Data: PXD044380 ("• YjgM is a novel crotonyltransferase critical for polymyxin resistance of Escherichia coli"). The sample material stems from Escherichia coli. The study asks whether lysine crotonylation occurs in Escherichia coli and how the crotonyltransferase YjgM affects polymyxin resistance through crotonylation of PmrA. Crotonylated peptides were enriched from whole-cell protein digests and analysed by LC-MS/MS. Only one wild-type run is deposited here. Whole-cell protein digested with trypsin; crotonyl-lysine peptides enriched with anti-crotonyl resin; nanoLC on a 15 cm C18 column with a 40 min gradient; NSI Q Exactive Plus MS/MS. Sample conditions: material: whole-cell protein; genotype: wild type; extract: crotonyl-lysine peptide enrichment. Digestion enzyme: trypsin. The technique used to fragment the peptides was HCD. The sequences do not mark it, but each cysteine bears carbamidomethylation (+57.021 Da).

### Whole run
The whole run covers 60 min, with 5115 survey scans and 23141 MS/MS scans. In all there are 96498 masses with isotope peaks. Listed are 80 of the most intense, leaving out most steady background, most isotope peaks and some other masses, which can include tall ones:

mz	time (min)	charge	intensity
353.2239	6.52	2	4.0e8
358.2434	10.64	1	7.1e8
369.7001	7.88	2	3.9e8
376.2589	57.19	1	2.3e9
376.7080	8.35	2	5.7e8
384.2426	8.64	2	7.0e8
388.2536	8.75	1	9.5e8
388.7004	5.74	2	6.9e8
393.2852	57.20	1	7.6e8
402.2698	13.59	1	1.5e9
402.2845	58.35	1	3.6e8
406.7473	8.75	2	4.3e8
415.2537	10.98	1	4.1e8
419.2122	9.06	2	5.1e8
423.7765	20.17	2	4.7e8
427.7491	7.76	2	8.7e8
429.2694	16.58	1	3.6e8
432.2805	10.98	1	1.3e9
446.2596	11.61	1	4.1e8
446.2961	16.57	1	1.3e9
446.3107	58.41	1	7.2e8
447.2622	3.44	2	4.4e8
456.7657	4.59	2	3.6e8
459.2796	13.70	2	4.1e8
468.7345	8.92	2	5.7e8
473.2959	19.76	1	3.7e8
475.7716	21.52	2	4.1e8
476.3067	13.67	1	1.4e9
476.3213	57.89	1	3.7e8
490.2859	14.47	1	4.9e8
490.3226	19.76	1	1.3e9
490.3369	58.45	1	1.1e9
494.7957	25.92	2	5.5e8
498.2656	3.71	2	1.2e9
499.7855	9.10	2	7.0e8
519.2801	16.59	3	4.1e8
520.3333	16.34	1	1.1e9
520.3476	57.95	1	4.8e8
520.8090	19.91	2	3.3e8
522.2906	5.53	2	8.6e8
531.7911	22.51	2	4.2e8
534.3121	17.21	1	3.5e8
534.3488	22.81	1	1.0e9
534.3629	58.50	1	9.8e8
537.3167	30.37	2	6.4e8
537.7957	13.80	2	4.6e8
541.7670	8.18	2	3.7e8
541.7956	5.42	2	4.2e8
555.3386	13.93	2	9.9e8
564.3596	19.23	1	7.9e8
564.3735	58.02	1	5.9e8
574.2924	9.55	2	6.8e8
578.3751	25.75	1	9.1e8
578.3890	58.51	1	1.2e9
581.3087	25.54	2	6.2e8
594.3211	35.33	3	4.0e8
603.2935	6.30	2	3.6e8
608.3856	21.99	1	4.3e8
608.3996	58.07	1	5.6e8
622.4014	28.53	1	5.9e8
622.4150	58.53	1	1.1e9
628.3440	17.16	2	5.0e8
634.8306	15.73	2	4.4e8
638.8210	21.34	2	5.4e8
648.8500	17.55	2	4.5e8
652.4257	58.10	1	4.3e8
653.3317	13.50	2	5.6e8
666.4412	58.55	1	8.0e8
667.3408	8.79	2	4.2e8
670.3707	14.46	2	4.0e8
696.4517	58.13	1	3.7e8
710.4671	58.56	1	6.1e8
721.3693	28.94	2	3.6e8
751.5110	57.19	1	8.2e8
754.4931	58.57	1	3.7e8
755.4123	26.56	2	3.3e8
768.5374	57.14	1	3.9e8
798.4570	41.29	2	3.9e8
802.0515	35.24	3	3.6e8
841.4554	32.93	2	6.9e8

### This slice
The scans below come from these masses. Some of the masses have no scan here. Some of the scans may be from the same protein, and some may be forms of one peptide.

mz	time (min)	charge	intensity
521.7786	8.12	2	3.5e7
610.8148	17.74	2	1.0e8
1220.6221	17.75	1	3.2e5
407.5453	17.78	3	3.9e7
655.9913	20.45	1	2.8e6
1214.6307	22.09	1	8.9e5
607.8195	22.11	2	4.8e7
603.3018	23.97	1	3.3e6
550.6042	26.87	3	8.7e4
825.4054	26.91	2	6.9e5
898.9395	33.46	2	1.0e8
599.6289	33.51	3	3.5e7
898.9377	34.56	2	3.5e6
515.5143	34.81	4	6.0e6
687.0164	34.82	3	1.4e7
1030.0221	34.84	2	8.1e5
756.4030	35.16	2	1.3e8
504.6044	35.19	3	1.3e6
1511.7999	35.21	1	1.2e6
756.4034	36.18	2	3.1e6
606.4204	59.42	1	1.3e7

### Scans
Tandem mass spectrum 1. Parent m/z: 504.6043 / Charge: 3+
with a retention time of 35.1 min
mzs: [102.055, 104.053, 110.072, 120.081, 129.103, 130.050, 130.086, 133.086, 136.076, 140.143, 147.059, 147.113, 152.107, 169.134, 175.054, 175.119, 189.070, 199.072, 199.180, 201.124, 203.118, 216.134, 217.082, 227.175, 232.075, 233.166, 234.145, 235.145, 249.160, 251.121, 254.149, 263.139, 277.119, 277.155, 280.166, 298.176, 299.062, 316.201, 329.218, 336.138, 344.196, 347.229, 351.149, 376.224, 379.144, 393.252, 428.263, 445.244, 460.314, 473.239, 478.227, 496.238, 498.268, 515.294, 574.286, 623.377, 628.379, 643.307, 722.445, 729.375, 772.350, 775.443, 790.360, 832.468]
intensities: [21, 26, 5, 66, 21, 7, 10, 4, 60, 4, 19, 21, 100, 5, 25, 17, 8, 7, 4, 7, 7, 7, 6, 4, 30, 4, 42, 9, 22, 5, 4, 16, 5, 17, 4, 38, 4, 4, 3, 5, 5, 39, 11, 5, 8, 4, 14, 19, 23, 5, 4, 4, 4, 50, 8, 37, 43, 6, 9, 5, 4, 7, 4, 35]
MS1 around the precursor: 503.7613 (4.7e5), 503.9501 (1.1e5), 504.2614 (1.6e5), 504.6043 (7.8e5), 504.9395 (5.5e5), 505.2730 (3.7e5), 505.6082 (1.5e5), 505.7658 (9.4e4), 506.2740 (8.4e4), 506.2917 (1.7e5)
Rank 1: TK(cr)FESEVYILSK
How sure: very likely
Source protein: Elongation factor Tu (tufA, P0A6N3)
Peak identities:
102.055 imm. E
120.081 imm. F
129.103 y1-H2O
130.086 y1-NH3
136.076 imm. Y
147.113 y1
216.134 y2-H2O
234.145 y2
280.166 b2-H2O
298.176 b2
329.218 y3-H2O
347.229 y3
376.224 internal VYI
445.244 b3
460.314 y4
473.239 internal K(cr)FE
574.286 b4
623.377 y5
643.307 b5-H2O
722.445 y6
772.350 b6-H2O
790.360 b6

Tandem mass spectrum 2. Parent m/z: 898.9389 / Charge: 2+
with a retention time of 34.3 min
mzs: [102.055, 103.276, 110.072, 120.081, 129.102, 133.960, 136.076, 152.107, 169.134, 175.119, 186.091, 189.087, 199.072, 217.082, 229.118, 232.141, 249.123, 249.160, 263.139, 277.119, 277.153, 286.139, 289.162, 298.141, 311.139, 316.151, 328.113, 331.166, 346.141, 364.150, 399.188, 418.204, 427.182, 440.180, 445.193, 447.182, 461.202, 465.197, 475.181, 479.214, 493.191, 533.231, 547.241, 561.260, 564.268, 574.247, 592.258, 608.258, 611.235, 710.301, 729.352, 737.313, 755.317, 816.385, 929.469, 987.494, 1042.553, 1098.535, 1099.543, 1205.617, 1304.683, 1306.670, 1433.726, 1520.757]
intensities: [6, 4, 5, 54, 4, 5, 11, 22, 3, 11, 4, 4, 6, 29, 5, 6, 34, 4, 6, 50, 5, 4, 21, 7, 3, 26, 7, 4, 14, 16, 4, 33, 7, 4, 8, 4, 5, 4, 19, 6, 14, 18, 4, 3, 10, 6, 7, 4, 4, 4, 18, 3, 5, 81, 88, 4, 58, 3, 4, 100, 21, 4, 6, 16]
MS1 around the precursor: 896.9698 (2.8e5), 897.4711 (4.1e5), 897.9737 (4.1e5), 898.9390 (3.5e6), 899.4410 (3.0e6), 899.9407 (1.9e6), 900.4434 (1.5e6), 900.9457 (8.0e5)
Rank 1: FESEVYILSK(cr)DEGGR
How sure: near certain
Source protein: Elongation factor Tu (tufA, P0A6N3)
Peak identities:
102.055 imm. E
120.081 imm. F
136.076 imm. Y
175.119 y1
189.087 internal ES-CO
199.072 internal ES-H2O
217.082 internal ES
229.118 internal EV
232.141 y2
249.123 a2
249.160 internal YI-CO
263.139 internal VY
277.119 b2
277.153 internal YI
289.162 y3
298.141 internal SEV-H2O
316.151 internal SEV
346.141 b3-H2O
364.150 b3
399.188 internal SK(cr)D
418.204 y4
445.193 internal ESEV
465.197 a4
475.181 b4-H2O
479.214 internal SEVY
493.191 b4
533.231 y5
564.268 a5
574.247 b5-H2O
592.258 b5
729.352 y6
737.313 b6-H2O
755.317 b6
816.385 y7
929.469 y8
1042.553 y9
1205.617 y10
1304.683 y11
1433.726 y12
1520.757 y13

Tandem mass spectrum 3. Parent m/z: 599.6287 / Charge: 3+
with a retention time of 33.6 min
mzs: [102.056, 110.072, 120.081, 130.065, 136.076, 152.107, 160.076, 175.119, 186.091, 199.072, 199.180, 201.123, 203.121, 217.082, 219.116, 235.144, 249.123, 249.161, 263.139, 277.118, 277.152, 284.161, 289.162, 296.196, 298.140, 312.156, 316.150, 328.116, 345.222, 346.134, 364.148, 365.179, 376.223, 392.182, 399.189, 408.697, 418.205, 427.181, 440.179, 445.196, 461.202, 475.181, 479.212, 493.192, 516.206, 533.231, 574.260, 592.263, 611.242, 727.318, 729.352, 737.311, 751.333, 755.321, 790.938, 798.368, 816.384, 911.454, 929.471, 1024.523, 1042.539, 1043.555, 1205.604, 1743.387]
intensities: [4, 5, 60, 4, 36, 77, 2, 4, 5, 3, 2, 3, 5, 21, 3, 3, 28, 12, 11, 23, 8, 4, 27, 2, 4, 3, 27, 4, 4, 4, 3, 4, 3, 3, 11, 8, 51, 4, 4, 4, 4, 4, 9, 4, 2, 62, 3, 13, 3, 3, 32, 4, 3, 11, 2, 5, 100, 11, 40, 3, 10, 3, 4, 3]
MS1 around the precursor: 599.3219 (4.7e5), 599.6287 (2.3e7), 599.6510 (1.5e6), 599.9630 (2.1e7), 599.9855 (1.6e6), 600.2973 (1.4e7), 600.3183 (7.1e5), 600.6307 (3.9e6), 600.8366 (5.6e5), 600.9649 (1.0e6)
Same neutral mass as scan 2, at another charge. The peaks in common include scan 2's y3, y4, y5, y6, y7, y8, y9 and y10.
Rank 1: FESEVYILSK(cr)DEGGR
How sure: near certain
Source protein: Elongation factor Tu (tufA, P0A6N3)
Peak identities:
102.056 imm. E
120.081 imm. F
136.076 imm. Y
175.119 y1
199.072 internal ES-H2O
201.123 internal LS
217.082 internal ES
235.144 internal VY-CO
249.123 a2
263.139 internal VY
277.118 b2
284.161 internal SK(cr)
289.162 y3
298.140 internal SEV-H2O
312.156 internal K(cr)D
316.150 internal SEV
346.134 b3-H2O
364.148 b3
365.179 y6++
376.223 internal VYI
392.182 internal EVY
399.189 internal SK(cr)D
408.697 y7++
418.205 y4
445.196 internal ESEV
475.181 b4-H2O
479.212 internal SEVY
493.192 b4
516.206 y5-NH3
533.231 y5
574.260 b5-H2O
592.263 b5
729.352 y6
737.311 b6-H2O
755.321 b6
798.368 y7-H2O
816.384 y7
911.454 y8-H2O
929.471 y8
1042.539 y9
1205.604 y10

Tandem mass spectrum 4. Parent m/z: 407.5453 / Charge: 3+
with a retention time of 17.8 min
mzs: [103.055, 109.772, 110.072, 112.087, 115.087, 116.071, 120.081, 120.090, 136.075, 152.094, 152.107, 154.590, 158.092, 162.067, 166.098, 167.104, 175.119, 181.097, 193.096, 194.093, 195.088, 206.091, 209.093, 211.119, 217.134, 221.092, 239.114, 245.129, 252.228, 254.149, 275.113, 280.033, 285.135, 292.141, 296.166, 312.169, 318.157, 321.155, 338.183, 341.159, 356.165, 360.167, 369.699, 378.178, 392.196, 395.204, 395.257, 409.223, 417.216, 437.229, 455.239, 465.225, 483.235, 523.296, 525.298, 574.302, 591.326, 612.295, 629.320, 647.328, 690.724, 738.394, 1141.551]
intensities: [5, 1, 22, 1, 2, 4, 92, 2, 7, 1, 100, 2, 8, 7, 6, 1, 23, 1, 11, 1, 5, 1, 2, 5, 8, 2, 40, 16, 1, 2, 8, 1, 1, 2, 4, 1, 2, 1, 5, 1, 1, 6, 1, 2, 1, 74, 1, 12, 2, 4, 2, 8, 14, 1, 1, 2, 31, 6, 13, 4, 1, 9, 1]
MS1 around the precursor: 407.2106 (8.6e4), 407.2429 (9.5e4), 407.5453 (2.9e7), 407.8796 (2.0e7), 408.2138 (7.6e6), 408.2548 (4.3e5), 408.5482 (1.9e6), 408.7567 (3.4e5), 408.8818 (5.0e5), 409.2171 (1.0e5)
Rank 1: HTPFFK(cr)GYR
How sure: very likely
Source protein: Elongation factor Tu (tufA, P0A6N3)
Peak identities:
110.072 imm. H
112.087 imm. R-NH3
120.081 imm. F
136.075 imm. Y
158.092 y1-NH3
175.119 y1
193.096 internal GY-CO
211.119 a2
217.134 internal PF-CO
221.092 internal GY
239.114 b2
245.129 internal PF
254.149 internal K(cr)G
296.166 y4++
318.157 b3-H2O
321.155 y2-NH3
338.183 y2
369.699 y5++
378.178 y3-NH3
392.196 internal PFF
395.204 y3
417.216 internal K(cr)GY
455.239 a4
465.225 b4-H2O
483.235 b4
574.302 y4-NH3
591.326 y4
612.295 b5-H2O
738.394 y5

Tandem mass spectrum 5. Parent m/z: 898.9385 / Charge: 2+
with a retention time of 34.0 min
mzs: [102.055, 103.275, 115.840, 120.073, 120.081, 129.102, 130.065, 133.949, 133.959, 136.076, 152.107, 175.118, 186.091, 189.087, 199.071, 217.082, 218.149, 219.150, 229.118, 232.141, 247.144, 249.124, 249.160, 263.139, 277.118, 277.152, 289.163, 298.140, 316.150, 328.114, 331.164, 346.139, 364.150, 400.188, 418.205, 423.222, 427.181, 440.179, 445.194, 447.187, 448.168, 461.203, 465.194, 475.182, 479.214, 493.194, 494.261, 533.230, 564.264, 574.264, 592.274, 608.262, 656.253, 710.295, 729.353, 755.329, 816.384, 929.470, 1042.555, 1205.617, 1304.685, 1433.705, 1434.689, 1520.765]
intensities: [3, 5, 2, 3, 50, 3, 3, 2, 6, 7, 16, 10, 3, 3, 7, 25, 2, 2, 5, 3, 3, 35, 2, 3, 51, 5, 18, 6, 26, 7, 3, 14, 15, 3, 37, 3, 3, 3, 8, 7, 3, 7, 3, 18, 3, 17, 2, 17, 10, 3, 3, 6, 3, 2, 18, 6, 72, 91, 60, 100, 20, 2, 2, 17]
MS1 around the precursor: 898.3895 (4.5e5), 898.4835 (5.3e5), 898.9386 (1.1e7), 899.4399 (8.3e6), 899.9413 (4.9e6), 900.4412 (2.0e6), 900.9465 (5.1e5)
The same precursor as scan 2 and at about the same time. Recurring here: scan 2's y5, y6, y7, y8, y9, y10, y11 and y13.
Rank 1: FESEVYILSK(cr)DEGGR
How sure: near certain
Source protein: Elongation factor Tu (tufA, P0A6N3)
Peak identities:
102.055 imm. E
120.081 imm. F
136.076 imm. Y
175.118 y1
189.087 internal ES-CO
199.071 internal ES-H2O
217.082 internal ES
229.118 internal EV
232.141 y2
249.124 a2
263.139 internal VY
277.118 b2
289.163 y3
298.140 internal SEV-H2O
316.150 internal SEV
346.139 b3-H2O
364.150 b3
418.205 y4
445.194 internal ESEV
475.182 b4-H2O
479.214 internal SEVY
493.194 b4
533.230 y5
729.353 y6
755.329 b6
816.384 y7
929.470 y8
1042.555 y9
1205.617 y10
1304.685 y11
1520.765 y13

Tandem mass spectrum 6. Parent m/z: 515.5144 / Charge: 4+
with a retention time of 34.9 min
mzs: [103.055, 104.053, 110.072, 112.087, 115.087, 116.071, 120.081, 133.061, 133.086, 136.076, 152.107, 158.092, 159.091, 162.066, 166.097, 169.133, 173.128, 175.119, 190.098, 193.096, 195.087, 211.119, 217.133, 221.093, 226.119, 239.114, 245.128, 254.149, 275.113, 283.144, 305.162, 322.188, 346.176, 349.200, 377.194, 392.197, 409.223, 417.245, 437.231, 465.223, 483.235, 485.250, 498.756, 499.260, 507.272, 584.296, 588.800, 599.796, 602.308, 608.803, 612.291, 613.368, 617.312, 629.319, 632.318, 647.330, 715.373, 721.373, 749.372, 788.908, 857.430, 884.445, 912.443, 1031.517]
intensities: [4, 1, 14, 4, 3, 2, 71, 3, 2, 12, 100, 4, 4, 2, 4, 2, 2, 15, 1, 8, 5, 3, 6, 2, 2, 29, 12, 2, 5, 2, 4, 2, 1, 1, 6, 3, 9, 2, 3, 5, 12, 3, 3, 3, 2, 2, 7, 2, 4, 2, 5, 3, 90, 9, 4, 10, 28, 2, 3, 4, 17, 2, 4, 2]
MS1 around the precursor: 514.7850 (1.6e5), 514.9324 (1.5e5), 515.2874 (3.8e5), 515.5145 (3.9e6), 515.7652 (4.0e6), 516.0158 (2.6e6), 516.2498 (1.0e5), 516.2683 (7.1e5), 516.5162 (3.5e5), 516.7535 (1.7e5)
Compared with scan 4, this peptide measures about 838.41 Da heavier. Recurring here: scan 4's b2, b4 and y1. Moved by the same mass, divided by the ion's charge: that scan's y4++ to 715.373 (y10++ here), y5++ to 788.908 (y11++ here).
Rank 1: HTPFFK(cr)GYRPQFYFR
How sure: near certain
Source protein: Elongation factor Tu (tufA, P0A6N3)
Peak identities:
110.072 imm. H
112.087 imm. R-NH3
120.081 imm. F
136.076 imm. Y
158.092 y1-NH3
175.119 y1
193.096 internal GY-CO
211.119 a2
217.133 internal PF-CO
221.093 internal GY
226.119 internal PQ
239.114 b2
245.128 internal PF
254.149 internal K(cr)G
305.162 y2-NH3
322.188 y2
346.176 internal TPF
377.194 internal GYR
392.197 internal PFF
465.223 b4-H2O
483.235 b4
485.250 y3
498.756 y7-NH3++
499.260 y7-NH3++ iso1
507.272 y7++
588.800 y8++
608.803 y9-NH3++
612.291 b5-H2O
617.312 y9++
632.318 y4
715.373 y10++
788.908 y11++
857.430 y6

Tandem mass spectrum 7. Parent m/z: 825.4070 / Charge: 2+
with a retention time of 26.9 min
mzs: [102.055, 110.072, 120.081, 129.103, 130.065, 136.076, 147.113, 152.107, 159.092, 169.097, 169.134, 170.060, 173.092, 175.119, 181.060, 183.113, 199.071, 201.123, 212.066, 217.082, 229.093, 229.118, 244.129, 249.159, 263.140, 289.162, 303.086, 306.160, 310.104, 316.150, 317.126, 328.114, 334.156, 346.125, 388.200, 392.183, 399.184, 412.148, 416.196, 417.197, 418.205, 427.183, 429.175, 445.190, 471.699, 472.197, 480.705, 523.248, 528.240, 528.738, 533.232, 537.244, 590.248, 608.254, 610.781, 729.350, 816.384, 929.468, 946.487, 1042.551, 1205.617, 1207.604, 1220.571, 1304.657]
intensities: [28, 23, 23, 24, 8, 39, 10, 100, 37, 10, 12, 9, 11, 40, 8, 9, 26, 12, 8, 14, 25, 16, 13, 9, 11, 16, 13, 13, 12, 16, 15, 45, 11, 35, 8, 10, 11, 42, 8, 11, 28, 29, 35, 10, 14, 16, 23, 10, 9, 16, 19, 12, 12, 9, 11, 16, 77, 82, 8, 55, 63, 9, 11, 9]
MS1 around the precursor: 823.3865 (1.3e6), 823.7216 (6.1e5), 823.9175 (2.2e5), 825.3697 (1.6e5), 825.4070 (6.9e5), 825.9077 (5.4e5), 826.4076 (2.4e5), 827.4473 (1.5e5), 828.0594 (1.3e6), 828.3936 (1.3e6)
Against scan 5, this peptide measures about 147.06 Da lighter. Shared peaks include that scan's y3, y4, y5, y6, y7, y8, y9 and y10. Shifted by that mass: scan 5's b3 to 217.082 (b2 here), b4 to 346.125 (b3 here), b6 to 608.254 (b5 here).
Rank 1: ESEVYILSK(cr)DEGGR
How sure: very likely
Source protein: Elongation factor Tu (tufA, P0A6N3)
Peak identities:
102.055 a1
136.076 imm. Y
175.119 y1
183.113 internal LS-H2O
199.071 b2-H2O
201.123 internal LS
217.082 b2
229.118 internal EV
263.140 internal VY
289.162 y3
316.150 internal SEV
328.114 b3-H2O
346.125 b3
392.183 internal EVY
399.184 internal SK(cr)D
417.197 a4
418.205 y4
427.183 b4-H2O
445.190 b4
533.232 y5
590.248 b5-H2O
608.254 b5
729.350 y6
816.384 y7
929.468 y8
1042.551 y9
1205.617 y10

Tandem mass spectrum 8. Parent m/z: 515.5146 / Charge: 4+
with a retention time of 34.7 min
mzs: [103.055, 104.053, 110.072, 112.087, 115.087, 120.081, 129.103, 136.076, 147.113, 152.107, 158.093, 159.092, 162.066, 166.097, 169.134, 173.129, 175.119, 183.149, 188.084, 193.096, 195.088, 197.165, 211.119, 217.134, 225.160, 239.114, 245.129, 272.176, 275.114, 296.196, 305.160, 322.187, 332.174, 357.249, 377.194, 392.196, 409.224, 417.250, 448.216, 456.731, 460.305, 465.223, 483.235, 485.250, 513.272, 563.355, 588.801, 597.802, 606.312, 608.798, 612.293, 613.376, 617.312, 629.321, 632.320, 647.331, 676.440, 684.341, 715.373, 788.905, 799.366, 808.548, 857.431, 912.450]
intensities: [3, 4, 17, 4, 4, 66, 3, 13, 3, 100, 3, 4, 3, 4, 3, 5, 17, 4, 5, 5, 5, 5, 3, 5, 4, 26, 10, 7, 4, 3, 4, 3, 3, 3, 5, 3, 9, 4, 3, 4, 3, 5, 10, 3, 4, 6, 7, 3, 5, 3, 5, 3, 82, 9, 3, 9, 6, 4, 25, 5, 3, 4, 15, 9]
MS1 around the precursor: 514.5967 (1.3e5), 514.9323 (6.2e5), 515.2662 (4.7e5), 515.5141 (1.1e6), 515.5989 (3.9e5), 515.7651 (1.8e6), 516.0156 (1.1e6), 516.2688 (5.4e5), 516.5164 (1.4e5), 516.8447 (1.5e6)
The same precursor as scan 6 and at about the same time. Shared peaks include scan 6's y2, y3, y4, y6, y8++, y9++, y10++ and y11++.
Rank 1: HTPFFK(cr)GYRPQFYFR
How sure: near certain
Source protein: Elongation factor Tu (tufA, P0A6N3)
Peak identities:
110.072 imm. H
112.087 imm. R-NH3
120.081 imm. F
136.076 imm. Y
158.093 y1-NH3
175.119 y1
211.119 a2
217.134 internal PF-CO
239.114 b2
245.129 internal PF
305.160 y2-NH3
322.187 y2
377.194 internal GYR
392.196 internal PFF
465.223 b4-H2O
483.235 b4
485.250 y3
588.801 y8++
608.798 y9-NH3++
612.293 b5-H2O
617.312 y9++
632.320 y4
715.373 y10++
788.905 y11++
857.431 y6

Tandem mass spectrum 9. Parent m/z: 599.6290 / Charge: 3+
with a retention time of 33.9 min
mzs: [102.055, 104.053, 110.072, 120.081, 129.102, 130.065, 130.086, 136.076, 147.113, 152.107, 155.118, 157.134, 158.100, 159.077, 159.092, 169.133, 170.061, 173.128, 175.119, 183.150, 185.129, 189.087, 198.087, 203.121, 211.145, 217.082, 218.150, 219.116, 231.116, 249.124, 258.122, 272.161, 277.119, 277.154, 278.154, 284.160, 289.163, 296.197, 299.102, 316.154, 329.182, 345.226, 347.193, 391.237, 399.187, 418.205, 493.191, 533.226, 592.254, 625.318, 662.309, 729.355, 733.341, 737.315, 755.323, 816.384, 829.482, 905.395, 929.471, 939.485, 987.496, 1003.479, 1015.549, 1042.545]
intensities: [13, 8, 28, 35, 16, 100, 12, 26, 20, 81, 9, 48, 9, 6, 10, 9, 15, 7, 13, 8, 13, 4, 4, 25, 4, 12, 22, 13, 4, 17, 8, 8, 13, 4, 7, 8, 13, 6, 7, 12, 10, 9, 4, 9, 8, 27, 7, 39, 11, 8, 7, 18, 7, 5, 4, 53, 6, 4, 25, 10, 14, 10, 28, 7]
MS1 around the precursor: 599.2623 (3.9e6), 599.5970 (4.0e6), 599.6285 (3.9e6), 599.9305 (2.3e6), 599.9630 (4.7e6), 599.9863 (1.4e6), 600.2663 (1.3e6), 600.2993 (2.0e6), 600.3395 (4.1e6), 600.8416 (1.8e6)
The same precursor as scan 3 and at about the same time. The peaks in common include that scan's y1, y3, y4, y5, y6, y7, y8 and y9.
Rank 1: FESEVYILSK(cr)DEGGR
How sure: near certain
Source protein: Elongation factor Tu (tufA, P0A6N3)
Peak identities:
102.055 imm. E
120.081 imm. F
136.076 imm. Y
175.119 y1
249.124 a2
277.119 b2
289.163 y3
399.187 internal SK(cr)D
418.205 y4
493.191 b4
533.226 y5
592.254 b5
729.355 y6
737.315 b6-H2O
755.323 b6
816.384 y7
929.471 y8
1042.545 y9

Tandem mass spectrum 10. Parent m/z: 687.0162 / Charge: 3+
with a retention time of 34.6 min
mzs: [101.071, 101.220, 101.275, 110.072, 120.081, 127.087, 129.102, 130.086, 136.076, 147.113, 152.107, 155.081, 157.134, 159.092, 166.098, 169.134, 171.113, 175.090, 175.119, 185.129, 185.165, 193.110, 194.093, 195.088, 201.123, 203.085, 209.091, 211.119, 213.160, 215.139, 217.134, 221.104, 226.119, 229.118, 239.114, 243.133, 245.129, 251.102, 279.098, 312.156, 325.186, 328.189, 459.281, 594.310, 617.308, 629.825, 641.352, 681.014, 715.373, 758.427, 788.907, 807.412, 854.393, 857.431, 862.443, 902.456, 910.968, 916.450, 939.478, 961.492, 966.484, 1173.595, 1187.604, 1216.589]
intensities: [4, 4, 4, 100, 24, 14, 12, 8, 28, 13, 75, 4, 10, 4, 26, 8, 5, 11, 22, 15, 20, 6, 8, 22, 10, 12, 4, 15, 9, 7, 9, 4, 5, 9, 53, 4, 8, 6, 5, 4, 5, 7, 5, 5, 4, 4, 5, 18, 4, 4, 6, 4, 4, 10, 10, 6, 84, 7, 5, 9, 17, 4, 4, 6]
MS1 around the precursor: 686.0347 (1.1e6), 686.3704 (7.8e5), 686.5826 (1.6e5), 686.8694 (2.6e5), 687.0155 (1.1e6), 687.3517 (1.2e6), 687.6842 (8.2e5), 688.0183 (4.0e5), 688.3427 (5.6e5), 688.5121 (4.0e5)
The same neutral mass as scan 6, in a different charge state and at about the same time. Recurring here: that scan's b2, y1, y6, y9++, y10++ and y11++.
Rank 1: HTPFFK(cr)GYRPQFYFR
How sure: near certain
Source protein: Elongation factor Tu (tufA, P0A6N3)
Peak identities:
101.071 imm. Q
110.072 imm. H
120.081 imm. F
136.076 imm. Y
175.119 y1
211.119 a2
217.134 internal PF-CO
221.104 b2-H2O
226.119 internal PQ
239.114 b2
245.129 internal PF
617.308 y9++
681.014 p-H2O+++
715.373 y10++
788.907 y11++
857.431 y6
862.443 y12++
902.456 y13-NH3++
910.968 y13++
961.492 y14++
1216.589 y9-NH3

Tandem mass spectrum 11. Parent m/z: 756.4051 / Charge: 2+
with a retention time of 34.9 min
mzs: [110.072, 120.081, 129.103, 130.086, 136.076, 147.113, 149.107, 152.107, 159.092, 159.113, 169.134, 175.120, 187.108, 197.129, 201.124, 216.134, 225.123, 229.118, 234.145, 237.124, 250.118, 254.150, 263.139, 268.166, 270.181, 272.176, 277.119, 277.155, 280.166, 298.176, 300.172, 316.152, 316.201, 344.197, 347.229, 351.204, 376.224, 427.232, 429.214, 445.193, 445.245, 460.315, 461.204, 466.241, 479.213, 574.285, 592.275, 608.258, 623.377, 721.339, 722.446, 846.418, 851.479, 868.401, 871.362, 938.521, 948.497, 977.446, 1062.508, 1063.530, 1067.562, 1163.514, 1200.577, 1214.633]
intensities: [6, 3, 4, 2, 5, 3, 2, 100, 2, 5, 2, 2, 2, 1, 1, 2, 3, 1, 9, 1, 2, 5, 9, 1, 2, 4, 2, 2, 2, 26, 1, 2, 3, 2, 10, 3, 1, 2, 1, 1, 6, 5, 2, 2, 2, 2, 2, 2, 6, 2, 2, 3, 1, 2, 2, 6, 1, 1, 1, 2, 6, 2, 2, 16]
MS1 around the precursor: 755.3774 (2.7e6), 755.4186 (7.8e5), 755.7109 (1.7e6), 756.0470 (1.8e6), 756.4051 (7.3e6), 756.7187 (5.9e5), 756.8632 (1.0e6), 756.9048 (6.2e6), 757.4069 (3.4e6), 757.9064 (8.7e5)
Same neutral mass as scan 1, in a different charge state and at about the same time. Shared peaks include that scan's b3, b4, y1, y2, y3, y4, y5 and y6.
Rank 1: TK(cr)FESEVYILSK
How sure: very likely
Source protein: Elongation factor Tu (tufA, P0A6N3)
Peak identities:
120.081 imm. F
129.103 y1-H2O
130.086 y1-NH3
136.076 imm. Y
147.113 y1
216.134 y2-H2O
234.145 y2
270.181 a2
280.166 b2-H2O
298.176 b2
316.152 internal SEV
347.229 y3
376.224 internal VYI
427.232 b3-H2O
445.193 internal ESEV
445.245 b3
460.315 y4
479.213 internal SEVY
574.285 b4
623.377 y5
722.446 y6
938.521 y8
1067.562 y9
1214.633 y10

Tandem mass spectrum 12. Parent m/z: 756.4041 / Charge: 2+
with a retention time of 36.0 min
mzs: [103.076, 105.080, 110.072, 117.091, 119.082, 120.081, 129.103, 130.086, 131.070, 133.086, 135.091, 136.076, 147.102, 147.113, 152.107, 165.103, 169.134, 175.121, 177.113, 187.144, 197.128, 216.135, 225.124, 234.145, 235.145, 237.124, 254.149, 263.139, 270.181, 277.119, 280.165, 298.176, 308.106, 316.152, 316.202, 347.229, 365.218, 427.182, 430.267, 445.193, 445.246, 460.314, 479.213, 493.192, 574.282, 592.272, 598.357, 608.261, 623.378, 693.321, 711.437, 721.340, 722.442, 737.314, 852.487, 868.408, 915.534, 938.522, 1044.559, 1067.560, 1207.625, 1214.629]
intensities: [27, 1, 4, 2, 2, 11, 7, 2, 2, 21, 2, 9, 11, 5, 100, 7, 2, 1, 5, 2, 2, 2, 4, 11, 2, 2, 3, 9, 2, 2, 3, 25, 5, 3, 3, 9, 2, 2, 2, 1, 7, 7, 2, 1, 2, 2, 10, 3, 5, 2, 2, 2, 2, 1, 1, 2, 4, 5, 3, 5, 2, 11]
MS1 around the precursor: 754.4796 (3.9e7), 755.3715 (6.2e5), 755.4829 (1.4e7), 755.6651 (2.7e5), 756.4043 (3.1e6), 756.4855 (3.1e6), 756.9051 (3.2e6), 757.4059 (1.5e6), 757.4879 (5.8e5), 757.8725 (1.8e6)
Same precursor as scan 11. Recurring here: that scan's y2, y3, y4, y5, y6, y8, y9 and y10.
Rank 1: TK(cr)FESEVYILSK
How sure: very likely
Source protein: Elongation factor Tu (tufA, P0A6N3)
Peak identities:
120.081 imm. F
129.103 y1-H2O
130.086 y1-NH3
136.076 imm. Y
147.113 y1
216.135 y2-H2O
234.145 y2
270.181 a2
280.165 b2-H2O
298.176 b2
316.152 internal SEV
347.229 y3
445.193 internal ESEV
445.246 b3
460.314 y4
479.213 internal SEVY
493.192 internal FESE
574.282 b4
623.378 y5
722.442 y6
938.522 y8
1067.560 y9
1214.629 y10

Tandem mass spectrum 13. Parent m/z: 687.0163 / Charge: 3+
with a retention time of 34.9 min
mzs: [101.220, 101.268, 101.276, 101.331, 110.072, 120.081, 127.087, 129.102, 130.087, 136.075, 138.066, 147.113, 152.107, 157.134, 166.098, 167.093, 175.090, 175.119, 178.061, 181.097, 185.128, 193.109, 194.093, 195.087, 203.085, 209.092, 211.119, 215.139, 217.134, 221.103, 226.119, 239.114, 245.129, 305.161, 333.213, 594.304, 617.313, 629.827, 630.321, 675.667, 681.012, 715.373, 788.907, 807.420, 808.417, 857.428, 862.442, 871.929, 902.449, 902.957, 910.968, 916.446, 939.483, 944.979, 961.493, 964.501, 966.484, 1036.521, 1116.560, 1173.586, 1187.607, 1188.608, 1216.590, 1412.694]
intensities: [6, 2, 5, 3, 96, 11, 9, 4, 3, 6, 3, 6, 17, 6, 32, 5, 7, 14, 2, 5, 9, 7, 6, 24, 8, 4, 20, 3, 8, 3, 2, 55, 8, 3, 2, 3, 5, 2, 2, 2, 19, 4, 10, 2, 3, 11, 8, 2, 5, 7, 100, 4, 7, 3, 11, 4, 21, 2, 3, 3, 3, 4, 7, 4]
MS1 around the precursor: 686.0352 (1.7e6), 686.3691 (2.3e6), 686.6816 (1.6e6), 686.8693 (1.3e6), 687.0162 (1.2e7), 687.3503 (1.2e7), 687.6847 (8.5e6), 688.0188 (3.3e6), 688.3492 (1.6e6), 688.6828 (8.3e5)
Same precursor as scan 10 and at about the same time. The peaks in common include scan 10's y1, y6, y9++, y10++, y11++, y12++, y13++ and y14++.
Rank 1: HTPFFK(cr)GYRPQFYFR
How sure: near certain
Source protein: Elongation factor Tu (tufA, P0A6N3)
Peak identities:
110.072 imm. H
120.081 imm. F
136.075 imm. Y
175.119 y1
211.119 a2
217.134 internal PF-CO
221.103 b2-H2O
226.119 internal PQ
239.114 b2
245.129 internal PF
305.161 y2-NH3
617.313 y9++
681.012 p-H2O+++
715.373 y10++
788.907 y11++
808.417 b6-H2O
857.428 y6
862.442 y12++
902.449 y13-NH3++
902.957 y13-NH3++ iso1
910.968 y13++
961.493 y14++
1216.590 y9-NH3

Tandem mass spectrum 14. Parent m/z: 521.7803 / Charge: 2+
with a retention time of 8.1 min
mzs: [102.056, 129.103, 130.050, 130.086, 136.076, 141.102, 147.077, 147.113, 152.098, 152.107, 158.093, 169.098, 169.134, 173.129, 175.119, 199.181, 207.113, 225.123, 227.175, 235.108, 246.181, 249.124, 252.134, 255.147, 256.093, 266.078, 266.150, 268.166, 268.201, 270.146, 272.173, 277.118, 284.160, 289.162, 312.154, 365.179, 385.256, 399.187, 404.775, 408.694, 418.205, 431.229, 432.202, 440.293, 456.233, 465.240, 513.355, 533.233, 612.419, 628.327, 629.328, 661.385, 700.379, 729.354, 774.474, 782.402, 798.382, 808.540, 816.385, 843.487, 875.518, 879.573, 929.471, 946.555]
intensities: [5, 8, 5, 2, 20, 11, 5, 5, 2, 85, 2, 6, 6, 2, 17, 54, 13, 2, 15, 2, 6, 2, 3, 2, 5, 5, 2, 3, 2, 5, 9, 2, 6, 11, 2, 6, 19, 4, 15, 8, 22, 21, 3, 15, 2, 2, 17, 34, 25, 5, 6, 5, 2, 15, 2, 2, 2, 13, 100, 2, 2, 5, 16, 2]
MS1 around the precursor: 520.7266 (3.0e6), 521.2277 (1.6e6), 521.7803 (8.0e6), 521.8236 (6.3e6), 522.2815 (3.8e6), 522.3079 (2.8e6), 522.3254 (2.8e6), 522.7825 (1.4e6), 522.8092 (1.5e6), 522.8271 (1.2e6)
Compared with scan 7, the neutral mass is about 607.25 Da lighter. Shared peaks include that scan's y1, y3, y4, y5, y6, y7 and y8.
Rank 1: ILSK(cr)DEGGR
How sure: very likely
Source protein: Elongation factor Tu (tufA, P0A6N3)
Peak identities:
102.056 imm. E
158.093 y1-NH3
175.119 y1
199.181 a2
227.175 b2
266.150 internal SK(cr)-H2O
284.160 internal SK(cr)
289.162 y3
312.154 internal K(cr)D
365.179 y6++
399.187 internal SK(cr)D
408.694 y7++
418.205 y4
456.233 y8-H2O++
465.240 y8++
533.233 y5
729.354 y6
798.382 y7-H2O
816.385 y7
929.471 y8

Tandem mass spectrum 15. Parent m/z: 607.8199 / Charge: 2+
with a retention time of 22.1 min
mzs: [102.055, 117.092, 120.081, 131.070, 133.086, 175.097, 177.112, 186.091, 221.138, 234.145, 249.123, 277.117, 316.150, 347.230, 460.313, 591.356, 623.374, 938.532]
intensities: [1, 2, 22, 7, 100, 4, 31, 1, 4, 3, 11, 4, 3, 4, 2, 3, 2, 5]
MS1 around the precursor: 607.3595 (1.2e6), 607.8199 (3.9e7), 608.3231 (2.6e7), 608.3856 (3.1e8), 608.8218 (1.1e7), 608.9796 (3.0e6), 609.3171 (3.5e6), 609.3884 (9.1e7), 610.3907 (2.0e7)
Relative to scan 1, this peptide measures about 297.17 Da lighter. Recurring here: scan 1's y2, y3, y4 and y5. Shifted by that mass: that scan's b4 to 277.117 (b2 here).
Rank 1: FESEVYILSK
How sure: near certain
Source protein: Elongation factor Tu (tufA, P0A6N3)
Peak identities:
102.055 imm. E
120.081 imm. F
234.145 y2
249.123 a2
277.117 b2
316.150 internal SEV
347.230 y3
460.313 y4
623.374 y5
938.532 y8

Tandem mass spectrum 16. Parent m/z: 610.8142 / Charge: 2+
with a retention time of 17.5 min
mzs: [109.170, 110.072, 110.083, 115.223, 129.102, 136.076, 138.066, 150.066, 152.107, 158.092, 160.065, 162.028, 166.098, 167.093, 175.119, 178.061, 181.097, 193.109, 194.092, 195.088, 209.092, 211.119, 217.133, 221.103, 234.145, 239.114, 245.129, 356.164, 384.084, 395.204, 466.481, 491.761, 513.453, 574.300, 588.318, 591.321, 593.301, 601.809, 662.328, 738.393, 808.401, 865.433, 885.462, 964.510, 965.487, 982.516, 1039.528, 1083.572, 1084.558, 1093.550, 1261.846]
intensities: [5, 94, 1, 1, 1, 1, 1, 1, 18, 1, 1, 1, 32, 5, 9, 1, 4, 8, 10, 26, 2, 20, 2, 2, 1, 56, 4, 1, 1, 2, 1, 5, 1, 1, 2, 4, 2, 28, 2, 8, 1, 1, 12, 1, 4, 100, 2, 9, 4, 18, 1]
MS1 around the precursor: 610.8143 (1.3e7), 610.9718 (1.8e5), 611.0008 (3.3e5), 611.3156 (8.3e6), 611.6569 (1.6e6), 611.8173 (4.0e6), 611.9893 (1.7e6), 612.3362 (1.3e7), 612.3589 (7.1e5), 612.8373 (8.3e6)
Same neutral mass as scan 4, in a different charge state and at about the same time. Recurring here: scan 4's b2, y1, y3, y4 and y5.
Rank 1: HTPFFK(cr)GYR
How sure: very likely
Source protein: Elongation factor Tu (tufA, P0A6N3)
Peak identities:
110.072 imm. H
136.076 imm. Y
158.092 y1-NH3
175.119 y1
211.119 a2
217.133 internal PF-CO
221.103 b2-H2O
239.114 b2
245.129 internal PF
395.204 y3
491.761 y7++
574.300 y4-NH3
588.318 internal PFFK(cr)
591.321 y4
601.809 p-H2O++
738.393 y5
808.401 internal PFFK(cr)GY
865.433 b7-H2O
885.462 y6
965.487 y7-NH3
982.516 y7
1083.572 y8

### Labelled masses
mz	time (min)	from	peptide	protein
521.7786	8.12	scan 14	ILSK(cr)DEGGR	tufA
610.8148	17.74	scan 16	HTPFFK(cr)GYR	tufA
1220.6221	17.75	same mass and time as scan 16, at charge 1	HTPFFK(cr)GYR	tufA
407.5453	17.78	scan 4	HTPFFK(cr)GYR	tufA
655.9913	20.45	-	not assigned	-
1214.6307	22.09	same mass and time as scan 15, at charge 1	FESEVYILSK	tufA
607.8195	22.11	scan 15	FESEVYILSK	tufA
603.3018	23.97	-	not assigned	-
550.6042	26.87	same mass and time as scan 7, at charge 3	ESEVYILSK(cr)DEGGR	tufA
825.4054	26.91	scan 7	ESEVYILSK(cr)DEGGR	tufA
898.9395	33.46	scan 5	FESEVYILSK(cr)DEGGR	tufA
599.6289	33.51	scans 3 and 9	FESEVYILSK(cr)DEGGR	tufA
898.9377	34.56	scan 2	FESEVYILSK(cr)DEGGR	tufA
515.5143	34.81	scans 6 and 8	HTPFFK(cr)GYRPQFYFR	tufA
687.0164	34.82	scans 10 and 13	HTPFFK(cr)GYRPQFYFR	tufA
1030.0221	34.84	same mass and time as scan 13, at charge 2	HTPFFK(cr)GYRPQFYFR	tufA
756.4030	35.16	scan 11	TK(cr)FESEVYILSK	tufA
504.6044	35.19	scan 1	TK(cr)FESEVYILSK	tufA
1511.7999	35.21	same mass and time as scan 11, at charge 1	TK(cr)FESEVYILSK	tufA
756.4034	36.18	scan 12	TK(cr)FESEVYILSK	tufA
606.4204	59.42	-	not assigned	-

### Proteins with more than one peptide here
- Scans 1, 2, 3, 4, 5, 6, 7, 8, 9, 10, 11, 12, 13, 14, 15 and 16: 7 peptides of Elongation factor Tu (tufA, P0A6N3). These scans cover residues 303-334 of its 394 residues.